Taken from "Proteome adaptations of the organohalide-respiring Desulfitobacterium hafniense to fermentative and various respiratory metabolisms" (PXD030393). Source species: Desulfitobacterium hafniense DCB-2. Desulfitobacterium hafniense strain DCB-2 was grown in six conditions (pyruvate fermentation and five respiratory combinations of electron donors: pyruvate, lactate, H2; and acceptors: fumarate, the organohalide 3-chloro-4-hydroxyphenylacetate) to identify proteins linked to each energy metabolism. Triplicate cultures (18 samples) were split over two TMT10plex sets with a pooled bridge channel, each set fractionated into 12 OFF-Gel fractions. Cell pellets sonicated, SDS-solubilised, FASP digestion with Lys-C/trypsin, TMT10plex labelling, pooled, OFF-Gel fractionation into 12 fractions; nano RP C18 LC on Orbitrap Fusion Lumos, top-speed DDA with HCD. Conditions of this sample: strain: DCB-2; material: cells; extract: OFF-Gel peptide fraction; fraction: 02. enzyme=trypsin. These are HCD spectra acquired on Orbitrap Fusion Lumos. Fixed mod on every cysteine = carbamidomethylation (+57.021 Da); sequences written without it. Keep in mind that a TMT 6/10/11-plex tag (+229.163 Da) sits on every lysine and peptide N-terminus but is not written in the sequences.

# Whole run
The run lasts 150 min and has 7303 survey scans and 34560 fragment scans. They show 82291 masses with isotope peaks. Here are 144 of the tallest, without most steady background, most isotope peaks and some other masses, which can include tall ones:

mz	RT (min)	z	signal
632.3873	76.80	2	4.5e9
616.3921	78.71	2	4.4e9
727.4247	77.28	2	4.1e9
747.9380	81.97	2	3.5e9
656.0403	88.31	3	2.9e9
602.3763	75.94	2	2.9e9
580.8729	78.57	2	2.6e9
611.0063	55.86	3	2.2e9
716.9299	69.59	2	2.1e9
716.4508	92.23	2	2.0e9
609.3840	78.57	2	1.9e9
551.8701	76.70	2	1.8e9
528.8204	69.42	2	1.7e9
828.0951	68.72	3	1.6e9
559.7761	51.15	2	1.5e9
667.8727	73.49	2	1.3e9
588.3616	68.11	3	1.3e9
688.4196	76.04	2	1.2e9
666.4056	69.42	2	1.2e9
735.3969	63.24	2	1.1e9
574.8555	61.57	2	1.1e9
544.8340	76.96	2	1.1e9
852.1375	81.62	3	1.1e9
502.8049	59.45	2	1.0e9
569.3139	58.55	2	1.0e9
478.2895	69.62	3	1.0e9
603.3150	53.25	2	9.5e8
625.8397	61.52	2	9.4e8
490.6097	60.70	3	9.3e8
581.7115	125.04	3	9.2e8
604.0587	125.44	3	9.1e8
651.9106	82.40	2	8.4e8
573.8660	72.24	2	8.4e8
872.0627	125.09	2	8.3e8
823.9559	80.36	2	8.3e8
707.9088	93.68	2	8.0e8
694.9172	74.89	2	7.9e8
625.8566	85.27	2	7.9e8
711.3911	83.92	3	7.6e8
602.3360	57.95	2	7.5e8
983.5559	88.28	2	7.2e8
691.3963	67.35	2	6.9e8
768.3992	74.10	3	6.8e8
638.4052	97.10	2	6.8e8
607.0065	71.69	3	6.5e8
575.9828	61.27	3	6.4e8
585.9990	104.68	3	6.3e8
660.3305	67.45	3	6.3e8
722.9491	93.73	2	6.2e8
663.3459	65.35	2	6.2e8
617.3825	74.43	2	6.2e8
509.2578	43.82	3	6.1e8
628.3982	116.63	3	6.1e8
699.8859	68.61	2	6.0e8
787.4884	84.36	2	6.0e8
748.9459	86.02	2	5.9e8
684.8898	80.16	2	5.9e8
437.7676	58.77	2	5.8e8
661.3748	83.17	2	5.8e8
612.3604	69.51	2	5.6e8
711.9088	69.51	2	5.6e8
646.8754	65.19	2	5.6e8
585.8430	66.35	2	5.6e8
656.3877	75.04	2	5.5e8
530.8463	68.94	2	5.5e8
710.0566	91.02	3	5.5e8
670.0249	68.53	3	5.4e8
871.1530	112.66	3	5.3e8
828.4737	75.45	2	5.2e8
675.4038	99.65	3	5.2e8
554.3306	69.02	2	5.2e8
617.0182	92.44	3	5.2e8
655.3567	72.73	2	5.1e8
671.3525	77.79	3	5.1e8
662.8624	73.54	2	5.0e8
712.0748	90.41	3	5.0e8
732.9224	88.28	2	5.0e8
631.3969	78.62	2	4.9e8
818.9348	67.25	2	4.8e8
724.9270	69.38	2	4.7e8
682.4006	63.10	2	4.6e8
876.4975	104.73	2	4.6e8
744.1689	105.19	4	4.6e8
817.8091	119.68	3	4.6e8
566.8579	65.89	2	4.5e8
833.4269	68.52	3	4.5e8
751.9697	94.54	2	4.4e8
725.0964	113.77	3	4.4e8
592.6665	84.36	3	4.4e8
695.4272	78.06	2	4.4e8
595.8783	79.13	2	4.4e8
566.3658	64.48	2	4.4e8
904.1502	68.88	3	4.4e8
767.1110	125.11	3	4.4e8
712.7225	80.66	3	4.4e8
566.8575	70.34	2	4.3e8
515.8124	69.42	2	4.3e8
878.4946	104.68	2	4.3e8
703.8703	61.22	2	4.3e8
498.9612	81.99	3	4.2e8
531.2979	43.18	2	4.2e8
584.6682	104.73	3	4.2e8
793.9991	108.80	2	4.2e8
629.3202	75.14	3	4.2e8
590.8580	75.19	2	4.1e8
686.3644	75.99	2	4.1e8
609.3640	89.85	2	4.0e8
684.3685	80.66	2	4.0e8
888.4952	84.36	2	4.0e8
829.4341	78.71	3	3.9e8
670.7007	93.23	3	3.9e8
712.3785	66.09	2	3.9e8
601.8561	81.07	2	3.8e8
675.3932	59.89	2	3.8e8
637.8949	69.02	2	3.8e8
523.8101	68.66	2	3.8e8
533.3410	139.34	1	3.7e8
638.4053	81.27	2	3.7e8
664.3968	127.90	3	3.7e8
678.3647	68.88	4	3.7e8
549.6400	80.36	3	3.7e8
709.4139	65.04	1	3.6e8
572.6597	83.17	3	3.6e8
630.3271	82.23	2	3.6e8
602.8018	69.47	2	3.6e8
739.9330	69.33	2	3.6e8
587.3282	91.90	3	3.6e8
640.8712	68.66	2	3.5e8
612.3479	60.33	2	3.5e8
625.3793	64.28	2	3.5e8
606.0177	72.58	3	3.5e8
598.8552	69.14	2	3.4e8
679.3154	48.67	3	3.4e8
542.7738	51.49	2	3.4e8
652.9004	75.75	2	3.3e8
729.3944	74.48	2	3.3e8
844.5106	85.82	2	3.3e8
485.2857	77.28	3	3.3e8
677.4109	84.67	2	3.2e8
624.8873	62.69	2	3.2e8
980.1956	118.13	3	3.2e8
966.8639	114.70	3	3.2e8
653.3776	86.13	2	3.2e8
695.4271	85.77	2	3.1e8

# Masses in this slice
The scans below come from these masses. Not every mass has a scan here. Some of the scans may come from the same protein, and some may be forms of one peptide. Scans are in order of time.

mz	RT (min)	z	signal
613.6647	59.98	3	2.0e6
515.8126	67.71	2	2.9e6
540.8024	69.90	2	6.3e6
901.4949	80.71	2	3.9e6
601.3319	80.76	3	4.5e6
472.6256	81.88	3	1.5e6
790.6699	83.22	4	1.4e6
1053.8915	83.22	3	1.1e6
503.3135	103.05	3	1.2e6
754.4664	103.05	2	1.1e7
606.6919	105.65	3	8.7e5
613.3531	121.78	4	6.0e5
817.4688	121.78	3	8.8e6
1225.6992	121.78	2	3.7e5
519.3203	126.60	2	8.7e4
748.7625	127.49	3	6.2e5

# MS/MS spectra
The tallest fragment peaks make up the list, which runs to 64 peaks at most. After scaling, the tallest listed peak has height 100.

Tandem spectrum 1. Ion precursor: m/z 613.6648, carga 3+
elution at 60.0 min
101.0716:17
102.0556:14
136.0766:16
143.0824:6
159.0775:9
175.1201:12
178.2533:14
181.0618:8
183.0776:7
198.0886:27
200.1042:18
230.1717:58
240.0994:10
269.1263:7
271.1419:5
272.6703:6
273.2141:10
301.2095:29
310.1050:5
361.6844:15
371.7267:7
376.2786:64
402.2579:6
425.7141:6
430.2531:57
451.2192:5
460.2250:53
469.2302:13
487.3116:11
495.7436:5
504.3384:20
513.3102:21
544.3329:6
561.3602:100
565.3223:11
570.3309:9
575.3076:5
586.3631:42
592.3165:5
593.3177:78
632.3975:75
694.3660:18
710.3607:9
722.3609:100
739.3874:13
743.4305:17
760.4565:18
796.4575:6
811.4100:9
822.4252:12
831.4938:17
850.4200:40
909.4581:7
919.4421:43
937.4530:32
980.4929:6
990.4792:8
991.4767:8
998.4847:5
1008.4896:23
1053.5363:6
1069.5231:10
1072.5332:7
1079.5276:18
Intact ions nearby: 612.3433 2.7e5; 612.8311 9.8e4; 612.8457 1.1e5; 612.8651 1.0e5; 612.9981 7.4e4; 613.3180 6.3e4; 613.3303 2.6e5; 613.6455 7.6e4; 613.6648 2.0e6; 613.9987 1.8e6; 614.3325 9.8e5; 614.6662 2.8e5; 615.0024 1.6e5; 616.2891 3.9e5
Fragment ions:
immonium Q: 101.0716
immonium E: 102.0556
immonium Y: 136.0766
int. AA: 143.0824
int. SA: 159.0775
int. AQ: 200.1042
tag ion: 230.1717
int. AAQ: 271.1419
y3-NH3 2+: 272.6703
a1: 273.2141
b1: 301.2095
y1: 376.2786
a2: 402.2579
b2: 430.2531
y2-NH3: 487.3116
y2: 504.3384
y3-NH3: 544.3329
y3: 561.3602
a3: 565.3223
b3-H2O: 575.3076
b3: 593.3177
y4: 632.3975
a4: 694.3660
b4: 722.3609
y5-NH3: 743.4305
y5: 760.4565
a5: 822.4252
y6: 831.4938
b5: 850.4200
a6: 909.4581
b6-H2O: 919.4421
b6: 937.4530
a7: 980.4929
b7-H2O: 990.4792
b7-H2O 13C: 991.4767
b7: 1008.4896
b8: 1079.5276
Best match: AEYEQSAAQAGQK, probability 0.99

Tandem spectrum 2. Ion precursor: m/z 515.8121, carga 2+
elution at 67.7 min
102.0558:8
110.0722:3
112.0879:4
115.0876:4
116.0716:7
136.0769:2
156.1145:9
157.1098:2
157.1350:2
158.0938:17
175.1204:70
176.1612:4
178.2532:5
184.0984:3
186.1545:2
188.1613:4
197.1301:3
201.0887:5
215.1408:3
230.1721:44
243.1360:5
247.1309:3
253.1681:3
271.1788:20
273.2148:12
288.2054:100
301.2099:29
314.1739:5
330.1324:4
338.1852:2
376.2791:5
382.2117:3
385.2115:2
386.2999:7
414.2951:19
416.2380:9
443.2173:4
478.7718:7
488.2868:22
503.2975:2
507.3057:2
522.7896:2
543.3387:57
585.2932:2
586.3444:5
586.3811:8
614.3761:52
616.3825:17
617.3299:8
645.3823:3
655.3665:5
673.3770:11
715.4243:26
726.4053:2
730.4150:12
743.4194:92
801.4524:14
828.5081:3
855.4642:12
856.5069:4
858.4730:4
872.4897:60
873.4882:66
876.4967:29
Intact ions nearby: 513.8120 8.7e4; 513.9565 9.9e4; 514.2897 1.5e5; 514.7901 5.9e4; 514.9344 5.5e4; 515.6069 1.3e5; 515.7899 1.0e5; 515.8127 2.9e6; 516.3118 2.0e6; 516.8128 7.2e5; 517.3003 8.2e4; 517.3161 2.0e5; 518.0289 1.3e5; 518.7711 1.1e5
Fragment ions:
immonium E: 102.0558
immonium R-NH3: 112.0879
y1-H2O: 157.1098
y1-NH3: 158.0938
y1: 175.1204
int. EA: 201.0887
int. IE-CO: 215.1408
tag ion: 230.1721
int. IE: 243.1360
y2-NH3: 271.1788
a1: 273.2148
y2: 288.2054
b1: 301.2099
int. IEA: 314.1739
int. EAE: 330.1324
a2: 386.2999
b2: 414.2951
int. IEAE: 443.2173
y4: 488.2868
b3: 543.3387
a4: 586.3811
b4: 614.3761
y5: 617.3299
a5: 715.4243
y6: 730.4150
b5: 743.4194
a6: 828.5081
b6: 856.5069
Best match: AIEAEIR, probability 0.98

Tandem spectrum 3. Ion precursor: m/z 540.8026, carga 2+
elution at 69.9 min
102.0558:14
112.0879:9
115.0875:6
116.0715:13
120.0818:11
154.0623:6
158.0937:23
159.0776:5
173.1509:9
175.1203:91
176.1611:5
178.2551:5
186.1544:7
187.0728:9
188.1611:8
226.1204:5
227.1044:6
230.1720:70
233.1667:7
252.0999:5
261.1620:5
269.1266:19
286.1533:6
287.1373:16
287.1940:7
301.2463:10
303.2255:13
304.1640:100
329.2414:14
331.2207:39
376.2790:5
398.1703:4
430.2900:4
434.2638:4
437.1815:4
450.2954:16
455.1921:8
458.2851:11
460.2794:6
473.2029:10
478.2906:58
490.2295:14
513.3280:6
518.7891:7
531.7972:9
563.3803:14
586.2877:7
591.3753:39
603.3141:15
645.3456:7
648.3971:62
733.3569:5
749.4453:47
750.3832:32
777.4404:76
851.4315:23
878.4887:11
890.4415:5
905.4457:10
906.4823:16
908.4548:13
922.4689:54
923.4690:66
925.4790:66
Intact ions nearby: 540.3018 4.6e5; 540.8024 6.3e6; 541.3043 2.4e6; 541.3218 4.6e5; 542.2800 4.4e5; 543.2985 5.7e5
Fragment ions:
immonium E: 102.0558
immonium R-NH3: 112.0879
immonium F: 120.0818
y1-NH3: 158.0937
int. GE-CO: 159.0776
y1: 175.1203
int. GE: 187.0728
tag ion: 230.1720
int. FL-CO: 233.1667
int. FL: 261.1620
y2-H2O: 286.1533
y2-NH3: 287.1373
a1: 303.2255
y2: 304.1640
b1: 331.2207
a2: 450.2954
b2-H2O: 460.2794
y4-NH3: 473.2029
b2: 478.2906
y4: 490.2295
prec-H2O 2+: 531.7972
a3: 563.3803
y5-NH3: 586.2877
b3: 591.3753
y5: 603.3141
b4: 648.3971
y6-NH3: 733.3569
a5: 749.4453
y6: 750.3832
b5: 777.4404
a6: 878.4887
b6: 906.4823
Best match: TFLGEER, probability 0.99

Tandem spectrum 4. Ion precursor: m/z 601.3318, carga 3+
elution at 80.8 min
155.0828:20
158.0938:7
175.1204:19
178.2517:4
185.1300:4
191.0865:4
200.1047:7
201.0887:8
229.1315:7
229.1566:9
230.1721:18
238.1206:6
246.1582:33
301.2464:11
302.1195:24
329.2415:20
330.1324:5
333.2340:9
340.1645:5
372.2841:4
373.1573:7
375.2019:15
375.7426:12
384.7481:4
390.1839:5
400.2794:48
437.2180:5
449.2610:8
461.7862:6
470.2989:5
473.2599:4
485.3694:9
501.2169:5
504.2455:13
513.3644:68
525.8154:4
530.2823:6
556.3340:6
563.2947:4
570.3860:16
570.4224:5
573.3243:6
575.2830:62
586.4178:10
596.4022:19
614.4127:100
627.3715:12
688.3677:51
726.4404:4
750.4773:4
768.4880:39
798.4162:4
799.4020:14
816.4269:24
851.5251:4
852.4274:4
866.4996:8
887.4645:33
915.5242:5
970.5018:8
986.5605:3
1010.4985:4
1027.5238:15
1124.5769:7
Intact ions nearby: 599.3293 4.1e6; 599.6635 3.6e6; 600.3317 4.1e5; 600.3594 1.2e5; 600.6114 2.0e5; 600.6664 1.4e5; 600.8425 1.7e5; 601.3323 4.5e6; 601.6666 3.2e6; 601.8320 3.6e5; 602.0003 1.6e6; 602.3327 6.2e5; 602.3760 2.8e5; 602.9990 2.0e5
Fragment ions:
int. PG: 155.0828
y1-NH3: 158.0938
y1: 175.1204
int. AL: 185.1300
int. AQ: 200.1047
int. AE: 201.0887
y2-NH3: 229.1315
tag ion: 230.1721
y2: 246.1582
a1: 301.2464
int. PGM[Oxidation]: 302.1195
b1: 329.2415
int. AEE: 330.1324
a2: 372.2841
int. PGM[Oxidation]A: 373.1573
y3: 375.2019
b2: 400.2794
a3: 485.3694
int. PGM[Oxidation]AQ: 501.2169
y4: 504.2455
b3: 513.3644
y5: 575.2830
a4: 586.4178
b4-H2O: 596.4022
b4: 614.4127
y6: 688.3677
b6-H2O: 750.4773
b6: 768.4880
y7-H2O: 798.4162
y7-NH3: 799.4020
y7: 816.4269
b7-CH4SO: 851.5251
y8: 887.4645
b7: 915.5242
y9-CH4SO: 970.5018
b8: 986.5605
y10-CH4SO: 1027.5238
y11-CH4SO: 1124.5769
Best match: VALTPGM[Oxidation]AQIAEEAR, probability 0.99

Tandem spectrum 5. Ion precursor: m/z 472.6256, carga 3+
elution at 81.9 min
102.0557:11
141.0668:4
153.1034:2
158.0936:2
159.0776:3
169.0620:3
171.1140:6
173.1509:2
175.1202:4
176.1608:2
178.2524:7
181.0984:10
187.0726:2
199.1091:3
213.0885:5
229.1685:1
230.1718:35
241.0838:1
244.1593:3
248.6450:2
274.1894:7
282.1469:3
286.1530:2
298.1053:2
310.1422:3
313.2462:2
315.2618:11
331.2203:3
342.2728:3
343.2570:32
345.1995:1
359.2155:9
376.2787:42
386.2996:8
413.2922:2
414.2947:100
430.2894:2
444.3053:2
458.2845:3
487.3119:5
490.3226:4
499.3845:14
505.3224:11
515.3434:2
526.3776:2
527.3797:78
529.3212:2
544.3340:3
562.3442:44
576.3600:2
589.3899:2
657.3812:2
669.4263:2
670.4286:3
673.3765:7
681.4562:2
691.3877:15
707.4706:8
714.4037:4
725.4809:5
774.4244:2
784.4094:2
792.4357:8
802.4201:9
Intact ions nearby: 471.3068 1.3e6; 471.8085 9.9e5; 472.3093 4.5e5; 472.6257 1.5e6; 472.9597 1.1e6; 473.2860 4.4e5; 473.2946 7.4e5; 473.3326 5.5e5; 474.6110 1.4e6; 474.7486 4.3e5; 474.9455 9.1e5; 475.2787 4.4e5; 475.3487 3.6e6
Fragment ions:
immonium E: 102.0557
int. EG-CO: 159.0776
int. EG-H2O: 169.0620
int. PT-CO: 171.1140
int. PT-H2O: 181.0984
int. EG: 187.0726
int. PT: 199.1091
tag ion: 230.1718
y2-H2O 2+: 244.1593
a1: 315.2618
b1: 343.2570
y1: 376.2787
a2: 386.2996
b2: 414.2947
y2-H2O: 487.3119
a3: 499.3845
y2: 505.3224
b3: 527.3797
y3-H2O: 544.3340
y3: 562.3442
y4-H2O: 673.3765
y4: 691.3877
b5-H2O: 707.4706
b5: 725.4809
y5-H2O: 774.4244
y5: 792.4357
Best match: IAIPTEGEK, probability 0.99

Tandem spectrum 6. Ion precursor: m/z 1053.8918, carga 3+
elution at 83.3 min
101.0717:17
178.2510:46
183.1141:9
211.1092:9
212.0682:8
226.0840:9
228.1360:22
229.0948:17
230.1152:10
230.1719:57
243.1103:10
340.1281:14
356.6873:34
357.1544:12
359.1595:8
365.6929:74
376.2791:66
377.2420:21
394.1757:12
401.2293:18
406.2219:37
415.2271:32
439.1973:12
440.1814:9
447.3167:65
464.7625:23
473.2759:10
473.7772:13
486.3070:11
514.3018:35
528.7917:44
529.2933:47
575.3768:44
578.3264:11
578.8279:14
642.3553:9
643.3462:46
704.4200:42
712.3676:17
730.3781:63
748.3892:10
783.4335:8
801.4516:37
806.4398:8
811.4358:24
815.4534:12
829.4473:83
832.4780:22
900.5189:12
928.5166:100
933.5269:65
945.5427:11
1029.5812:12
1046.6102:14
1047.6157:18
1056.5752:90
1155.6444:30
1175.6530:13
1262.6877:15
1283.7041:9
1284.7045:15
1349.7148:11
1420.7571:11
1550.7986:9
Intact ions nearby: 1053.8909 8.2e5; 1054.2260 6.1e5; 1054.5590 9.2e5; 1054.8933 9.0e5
Fragment ions:
immonium Q: 101.0717
int. VQ: 228.1360
int. NN: 229.0948
int. TQ: 230.1152
tag ion: 230.1719
int. QN: 243.1103
b4-H2O 2+: 356.6873
int. QNN: 357.1544
int. TQE: 359.1595
b4 2+: 365.6929
y1: 376.2791
b1: 377.2420
b5-H2O 2+: 406.2219
b5 2+: 415.2271
y2: 447.3167
b6 2+: 464.7625
a2: 486.3070
b2: 514.3018
b7 2+: 528.7917
b7 2+ 13C: 529.2933
y3: 575.3768
b8 2+: 578.3264
b8 2+ 13C: 578.8279
b9 2+: 642.3553
b3: 643.3462
y4: 704.4200
b4-H2O: 712.3676
b4: 730.3781
a5: 801.4516
b5-H2O: 811.4358
y5-NH3: 815.4534
b5: 829.4473
y5: 832.4780
a6: 900.5189
b6: 928.5166
y6: 933.5269
y7-NH3: 1029.5812
y7: 1046.6102
y7 13C: 1047.6157
b7: 1056.5752
b8: 1155.6444
y8: 1175.6530
y9: 1262.6877
b9: 1283.7041
y10: 1349.7148
y11: 1420.7571
Best match: FHESVVQVQNNVEASSEITQEQAK, probability 0.99

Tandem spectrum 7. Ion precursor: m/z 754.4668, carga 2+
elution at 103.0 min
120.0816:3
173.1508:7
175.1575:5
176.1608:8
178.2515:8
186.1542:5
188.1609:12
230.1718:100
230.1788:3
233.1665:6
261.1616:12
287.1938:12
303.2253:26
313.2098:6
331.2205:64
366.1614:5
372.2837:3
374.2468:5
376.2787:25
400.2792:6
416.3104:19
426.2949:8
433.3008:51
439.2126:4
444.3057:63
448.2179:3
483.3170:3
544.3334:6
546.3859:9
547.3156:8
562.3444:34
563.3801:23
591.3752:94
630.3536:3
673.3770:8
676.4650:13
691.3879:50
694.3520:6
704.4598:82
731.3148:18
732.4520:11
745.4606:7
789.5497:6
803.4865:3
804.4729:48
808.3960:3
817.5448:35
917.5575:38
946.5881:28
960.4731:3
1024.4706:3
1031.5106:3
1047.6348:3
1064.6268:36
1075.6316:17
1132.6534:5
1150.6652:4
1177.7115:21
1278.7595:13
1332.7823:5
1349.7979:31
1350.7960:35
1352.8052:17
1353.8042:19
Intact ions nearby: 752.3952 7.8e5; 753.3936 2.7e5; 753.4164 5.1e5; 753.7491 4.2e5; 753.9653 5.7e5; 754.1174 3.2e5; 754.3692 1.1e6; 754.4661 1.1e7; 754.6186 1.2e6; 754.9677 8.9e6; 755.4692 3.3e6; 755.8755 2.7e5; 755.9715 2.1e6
Fragment ions:
immonium F: 120.0816
tag ion: 230.1718
int. LF-CO: 233.1665
int. LF: 261.1616
a1: 303.2253
b1: 331.2205
int. LFL: 374.2468
y1: 376.2787
a2: 416.3104
b2-H2O: 426.2949
y2: 433.3008
b2: 444.3057
y3-H2O: 544.3334
y3: 562.3444
a3: 563.3801
b3: 591.3752
y4-H2O: 673.3770
a4: 676.4650
y4: 691.3879
b4: 704.4598
prec-H2O 2+: 745.4606
a5: 789.5497
y5: 804.4729
b5: 817.5448
y6: 917.5575
b6: 946.5881
a7: 1047.6348
y7: 1064.6268
b7: 1075.6316
b8: 1132.6534
y8: 1177.7115
Best match: TLFLIEEGK, probability 0.99

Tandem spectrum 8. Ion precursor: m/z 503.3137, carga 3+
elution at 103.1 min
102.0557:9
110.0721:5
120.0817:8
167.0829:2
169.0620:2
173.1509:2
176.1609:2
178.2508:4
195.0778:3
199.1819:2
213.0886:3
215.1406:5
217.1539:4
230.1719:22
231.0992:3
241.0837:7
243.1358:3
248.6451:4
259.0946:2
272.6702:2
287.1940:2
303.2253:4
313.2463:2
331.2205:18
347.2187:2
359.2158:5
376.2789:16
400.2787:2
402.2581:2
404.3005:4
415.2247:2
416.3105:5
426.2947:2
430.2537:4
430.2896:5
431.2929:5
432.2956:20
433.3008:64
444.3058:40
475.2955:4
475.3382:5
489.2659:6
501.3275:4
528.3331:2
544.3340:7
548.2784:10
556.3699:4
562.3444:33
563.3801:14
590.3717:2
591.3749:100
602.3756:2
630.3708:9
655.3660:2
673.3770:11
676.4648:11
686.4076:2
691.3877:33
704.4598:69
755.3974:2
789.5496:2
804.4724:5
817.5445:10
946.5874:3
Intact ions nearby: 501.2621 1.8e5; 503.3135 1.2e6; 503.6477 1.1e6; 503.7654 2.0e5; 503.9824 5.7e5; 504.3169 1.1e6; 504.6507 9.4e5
Same neutral mass as scan 7, at another charge and at about the same time. The peaks in common include scan 7's b4, b5, b6, y1, y2, y3, y4 and y5.
Fragment ions:
immonium E: 102.0557
immonium F: 120.0817
int. IE-CO: 215.1406
y2 2+: 217.1539
tag ion: 230.1719
int. EE-CO: 231.0992
int. EE-H2O: 241.0837
int. IE: 243.1358
int. EE: 259.0946
y3-H2O 2+: 272.6702
a1: 303.2253
b1: 331.2205
y1: 376.2789
a2: 416.3105
b2-H2O: 426.2947
y2: 433.3008
b2: 444.3058
y3-H2O: 544.3340
y3: 562.3444
a3: 563.3801
b3: 591.3749
y4-H2O: 673.3770
a4: 676.4648
y4: 691.3877
b4: 704.4598
a5: 789.5496
y5: 804.4724
b5: 817.5445
b6: 946.5874
Best match: TLFLIEEGK, probability 0.99

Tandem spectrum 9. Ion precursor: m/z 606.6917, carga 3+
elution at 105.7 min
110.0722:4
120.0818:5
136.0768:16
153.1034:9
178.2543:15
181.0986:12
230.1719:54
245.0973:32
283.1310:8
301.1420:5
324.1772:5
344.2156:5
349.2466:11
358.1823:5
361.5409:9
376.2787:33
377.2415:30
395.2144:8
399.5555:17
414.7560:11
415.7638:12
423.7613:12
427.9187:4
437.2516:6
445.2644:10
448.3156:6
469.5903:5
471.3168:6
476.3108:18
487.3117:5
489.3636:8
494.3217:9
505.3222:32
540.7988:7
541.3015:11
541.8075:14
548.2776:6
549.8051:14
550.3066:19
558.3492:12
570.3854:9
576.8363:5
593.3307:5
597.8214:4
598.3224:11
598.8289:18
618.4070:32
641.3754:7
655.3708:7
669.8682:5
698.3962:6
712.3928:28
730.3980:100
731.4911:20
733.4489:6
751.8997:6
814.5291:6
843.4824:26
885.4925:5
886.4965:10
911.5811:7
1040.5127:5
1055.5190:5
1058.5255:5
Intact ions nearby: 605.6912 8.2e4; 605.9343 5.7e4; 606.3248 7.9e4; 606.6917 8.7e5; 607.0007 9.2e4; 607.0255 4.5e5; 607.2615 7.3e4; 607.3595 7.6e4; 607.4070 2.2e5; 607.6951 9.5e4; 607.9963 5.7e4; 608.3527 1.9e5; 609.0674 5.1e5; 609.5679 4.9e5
Fragment ions:
tag ion: 230.1719
b1: 344.2156
int. IPM[Oxidation]: 358.1823
y1: 376.2787
b2: 445.2644
y2-H2O: 487.3117
y2: 505.3222
b3: 558.3492
y3: 618.4070
b5-H2O: 712.3928
b5: 730.3980
y4: 731.4911
y5-CH4SO: 814.5291
b6: 843.4824
y6-CH4SO: 911.5811
Best match: NTLGDIPM[Oxidation]ILEK, probability 0.85; or NTLGDIP[Oxidation]MILEK, probability 0.10

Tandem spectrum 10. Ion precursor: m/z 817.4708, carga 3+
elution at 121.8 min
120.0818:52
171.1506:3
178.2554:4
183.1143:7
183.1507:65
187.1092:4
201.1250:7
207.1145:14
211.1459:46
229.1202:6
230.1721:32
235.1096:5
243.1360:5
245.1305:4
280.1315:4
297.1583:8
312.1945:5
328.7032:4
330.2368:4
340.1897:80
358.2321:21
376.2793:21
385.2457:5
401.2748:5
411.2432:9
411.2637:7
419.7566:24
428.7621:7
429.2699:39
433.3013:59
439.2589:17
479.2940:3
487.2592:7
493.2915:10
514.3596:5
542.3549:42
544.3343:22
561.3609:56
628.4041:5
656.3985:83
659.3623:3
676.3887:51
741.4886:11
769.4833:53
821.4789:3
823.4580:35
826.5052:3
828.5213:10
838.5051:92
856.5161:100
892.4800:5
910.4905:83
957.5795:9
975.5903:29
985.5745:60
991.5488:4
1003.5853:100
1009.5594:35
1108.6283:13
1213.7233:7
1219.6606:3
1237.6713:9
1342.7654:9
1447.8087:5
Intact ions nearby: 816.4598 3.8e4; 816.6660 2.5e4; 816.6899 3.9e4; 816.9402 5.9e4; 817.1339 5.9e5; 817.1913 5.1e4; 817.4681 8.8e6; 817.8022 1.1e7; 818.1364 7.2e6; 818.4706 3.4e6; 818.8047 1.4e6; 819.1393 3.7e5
Fragment ions:
immonium F: 120.0818
int. LS-H2O: 183.1143
int. PI-CO: 183.1507
int. VS: 187.1092
int. LS: 201.1250
int. SF-CO: 207.1145
int. PI: 211.1459
int. EV: 229.1202
tag ion: 230.1721
int. SF: 235.1096
int. IE: 243.1360
int. FP: 245.1305
a1: 330.2368
int. PIE: 340.1897
b1: 358.2321
y1: 376.2793
a2: 401.2748
b2: 429.2699
y2: 433.3013
int. PIEV: 439.2589
int. FPIE: 487.2592
a3: 514.3596
b3: 542.3549
y3-NH3: 544.3343
y3: 561.3609
a4: 628.4041
b4: 656.3985
y4-NH3: 659.3623
y4: 676.3887
a5: 741.4886
b5: 769.4833
y5: 823.4580
a6: 828.5213
b6-H2O: 838.5051
b6: 856.5161
y6-H2O: 892.4800
y6: 910.4905
a7: 975.5903
b7-H2O: 985.5745
y7-H2O: 991.5488
b7: 1003.5853
y7: 1009.5594
y8: 1108.6283
b9: 1213.7233
y9-H2O: 1219.6606
y9: 1237.6713
b10: 1342.7654
y11: 1447.8087
Best match: QALNLSFPIEVVSFDQGK, probability 0.99

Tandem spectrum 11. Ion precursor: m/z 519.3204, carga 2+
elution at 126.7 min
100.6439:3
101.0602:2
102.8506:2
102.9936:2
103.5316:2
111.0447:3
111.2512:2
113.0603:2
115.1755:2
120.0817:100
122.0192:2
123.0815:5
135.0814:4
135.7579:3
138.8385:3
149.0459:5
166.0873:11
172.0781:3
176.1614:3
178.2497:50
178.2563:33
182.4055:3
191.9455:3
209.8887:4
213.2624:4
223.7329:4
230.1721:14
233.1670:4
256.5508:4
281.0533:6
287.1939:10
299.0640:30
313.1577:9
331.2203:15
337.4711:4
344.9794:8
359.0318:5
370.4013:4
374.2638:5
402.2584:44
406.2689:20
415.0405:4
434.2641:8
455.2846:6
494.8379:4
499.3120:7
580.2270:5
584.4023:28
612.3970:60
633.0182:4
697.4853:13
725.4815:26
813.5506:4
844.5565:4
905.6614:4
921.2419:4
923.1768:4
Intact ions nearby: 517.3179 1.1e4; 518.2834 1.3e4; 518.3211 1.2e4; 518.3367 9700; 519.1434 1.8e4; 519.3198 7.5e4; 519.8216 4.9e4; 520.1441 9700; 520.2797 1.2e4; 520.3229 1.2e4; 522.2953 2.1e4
Fragment ions:
immonium F: 120.0817
y1: 166.0873
tag ion: 230.1721
y2: 313.1577
b1: 331.2203
a2: 374.2638
b2: 402.2584
b3: 499.3120
a4: 584.4023
b4: 612.3970
a5: 697.4853
b5: 725.4815
Best match: TAPILFF, probability 0.98

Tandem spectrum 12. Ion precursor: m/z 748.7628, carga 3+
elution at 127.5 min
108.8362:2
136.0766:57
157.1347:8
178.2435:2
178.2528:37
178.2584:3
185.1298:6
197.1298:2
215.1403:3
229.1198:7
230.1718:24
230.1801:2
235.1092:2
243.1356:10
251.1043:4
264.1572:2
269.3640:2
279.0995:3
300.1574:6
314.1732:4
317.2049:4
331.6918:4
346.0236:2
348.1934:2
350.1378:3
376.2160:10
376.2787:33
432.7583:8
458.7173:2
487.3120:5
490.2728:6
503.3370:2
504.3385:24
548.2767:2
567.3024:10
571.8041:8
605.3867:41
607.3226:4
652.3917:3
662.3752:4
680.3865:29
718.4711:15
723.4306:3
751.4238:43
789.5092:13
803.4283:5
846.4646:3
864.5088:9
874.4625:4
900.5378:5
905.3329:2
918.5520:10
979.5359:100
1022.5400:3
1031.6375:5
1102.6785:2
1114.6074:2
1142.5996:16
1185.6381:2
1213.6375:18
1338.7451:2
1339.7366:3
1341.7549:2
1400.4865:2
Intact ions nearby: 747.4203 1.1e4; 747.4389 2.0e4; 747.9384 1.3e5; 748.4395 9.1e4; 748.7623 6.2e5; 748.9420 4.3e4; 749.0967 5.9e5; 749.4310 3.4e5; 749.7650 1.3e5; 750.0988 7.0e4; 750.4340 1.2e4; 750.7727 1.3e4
Fragment ions:
immonium Y: 136.0766
int. LA-CO: 157.1347
int. LA: 185.1298
int. LT-H2O: 197.1298
int. LT: 215.1403
int. LD: 229.1198
tag ion: 230.1718
int. YA: 235.1092
int. LE: 243.1356
int. YS: 251.1043
int. DY: 279.0995
int. ALD: 300.1574
int. ALE: 314.1732
b1: 317.2049
int. YAL: 348.1934
int. DYA: 350.1378
y1: 376.2787
y2-NH3: 487.3120
y2: 504.3385
b3: 567.3024
y3: 605.3867
a4: 652.3917
b4-H2O: 662.3752
b4: 680.3865
y4: 718.4711
a5: 723.4306
b5: 751.4238
y5: 789.5092
b6: 864.5088
y6-H2O: 900.5378
y6: 918.5520
b7: 979.5359
y7: 1031.6375
y8: 1102.6785
a8: 1114.6074
b8: 1142.5996
a9: 1185.6381
b9: 1213.6375
Best match: SYSLALDYALEALTQK, probability 0.99

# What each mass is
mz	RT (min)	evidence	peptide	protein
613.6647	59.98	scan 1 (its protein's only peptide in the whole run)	AEYEQSAAQAGQK	Phosphodiester glycosidase domain-containing protein (B8FUP3) (rests on one peptide)
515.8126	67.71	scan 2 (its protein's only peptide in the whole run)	AIEAEIR	Transposase IS116/IS110/IS902 family protein (B8FRH0) (rests on one peptide)
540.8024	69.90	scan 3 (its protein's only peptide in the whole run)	TFLGEER	Peptidase C26 (B8G287) (rests on one peptide)
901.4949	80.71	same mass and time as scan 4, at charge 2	VALTPGM[Oxidation]AQIAEEAR	Methyl-accepting chemotaxis sensory transducer (B8FXN6)
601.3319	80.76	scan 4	VALTPGM[Oxidation]AQIAEEAR	Methyl-accepting chemotaxis sensory transducer (B8FXN6)
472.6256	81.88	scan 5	IAIPTEGEK	Dinitrogenase iron-molybdenum cofactor biosynthesis protein (B8FWH1)
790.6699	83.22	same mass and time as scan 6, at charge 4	FHESVVQVQNNVEASSEITQEQAK	Methyl-accepting chemotaxis sensory transducer (B8FXN6)
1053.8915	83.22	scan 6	FHESVVQVQNNVEASSEITQEQAK	Methyl-accepting chemotaxis sensory transducer (B8FXN6)
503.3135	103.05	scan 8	TLFLIEEGK	Dinitrogenase iron-molybdenum cofactor biosynthesis protein (B8FWH1)
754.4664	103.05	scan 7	TLFLIEEGK	Dinitrogenase iron-molybdenum cofactor biosynthesis protein (B8FWH1)
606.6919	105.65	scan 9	NTLGDIPM[Oxidation]ILEK (site uncertain)	Methyl-accepting chemotaxis sensory transducer (B8FXN6)
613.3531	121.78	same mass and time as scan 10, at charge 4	QALNLSFPIEVVSFDQGK	Methyl-accepting chemotaxis sensory transducer (B8FXN6)
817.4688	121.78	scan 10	QALNLSFPIEVVSFDQGK	Methyl-accepting chemotaxis sensory transducer (B8FXN6)
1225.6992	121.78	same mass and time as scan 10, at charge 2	QALNLSFPIEVVSFDQGK	Methyl-accepting chemotaxis sensory transducer (B8FXN6)
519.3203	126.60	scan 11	TAPILFF	Stage 0 sporulation protein A homolog (B8FU39)
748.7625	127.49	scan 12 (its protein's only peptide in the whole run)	SYSLALDYALEALTQK	aroQ (rests on one peptide)

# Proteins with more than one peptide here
- Scans 4, 6, 9 and 10: 4 peptides of Methyl-accepting chemotaxis sensory transducer (Dhaf_4636, B8FXN6). These scans cover residues 7-39, 123-134 and 310-333 of its 356 residues.
- Scans 5, 7 and 8: 2 peptides of Dinitrogenase iron-molybdenum cofactor biosynthesis protein (Dhaf_2758, B8FWH1). These scans cover residues 5-13 and 25-33 of its 132 residues.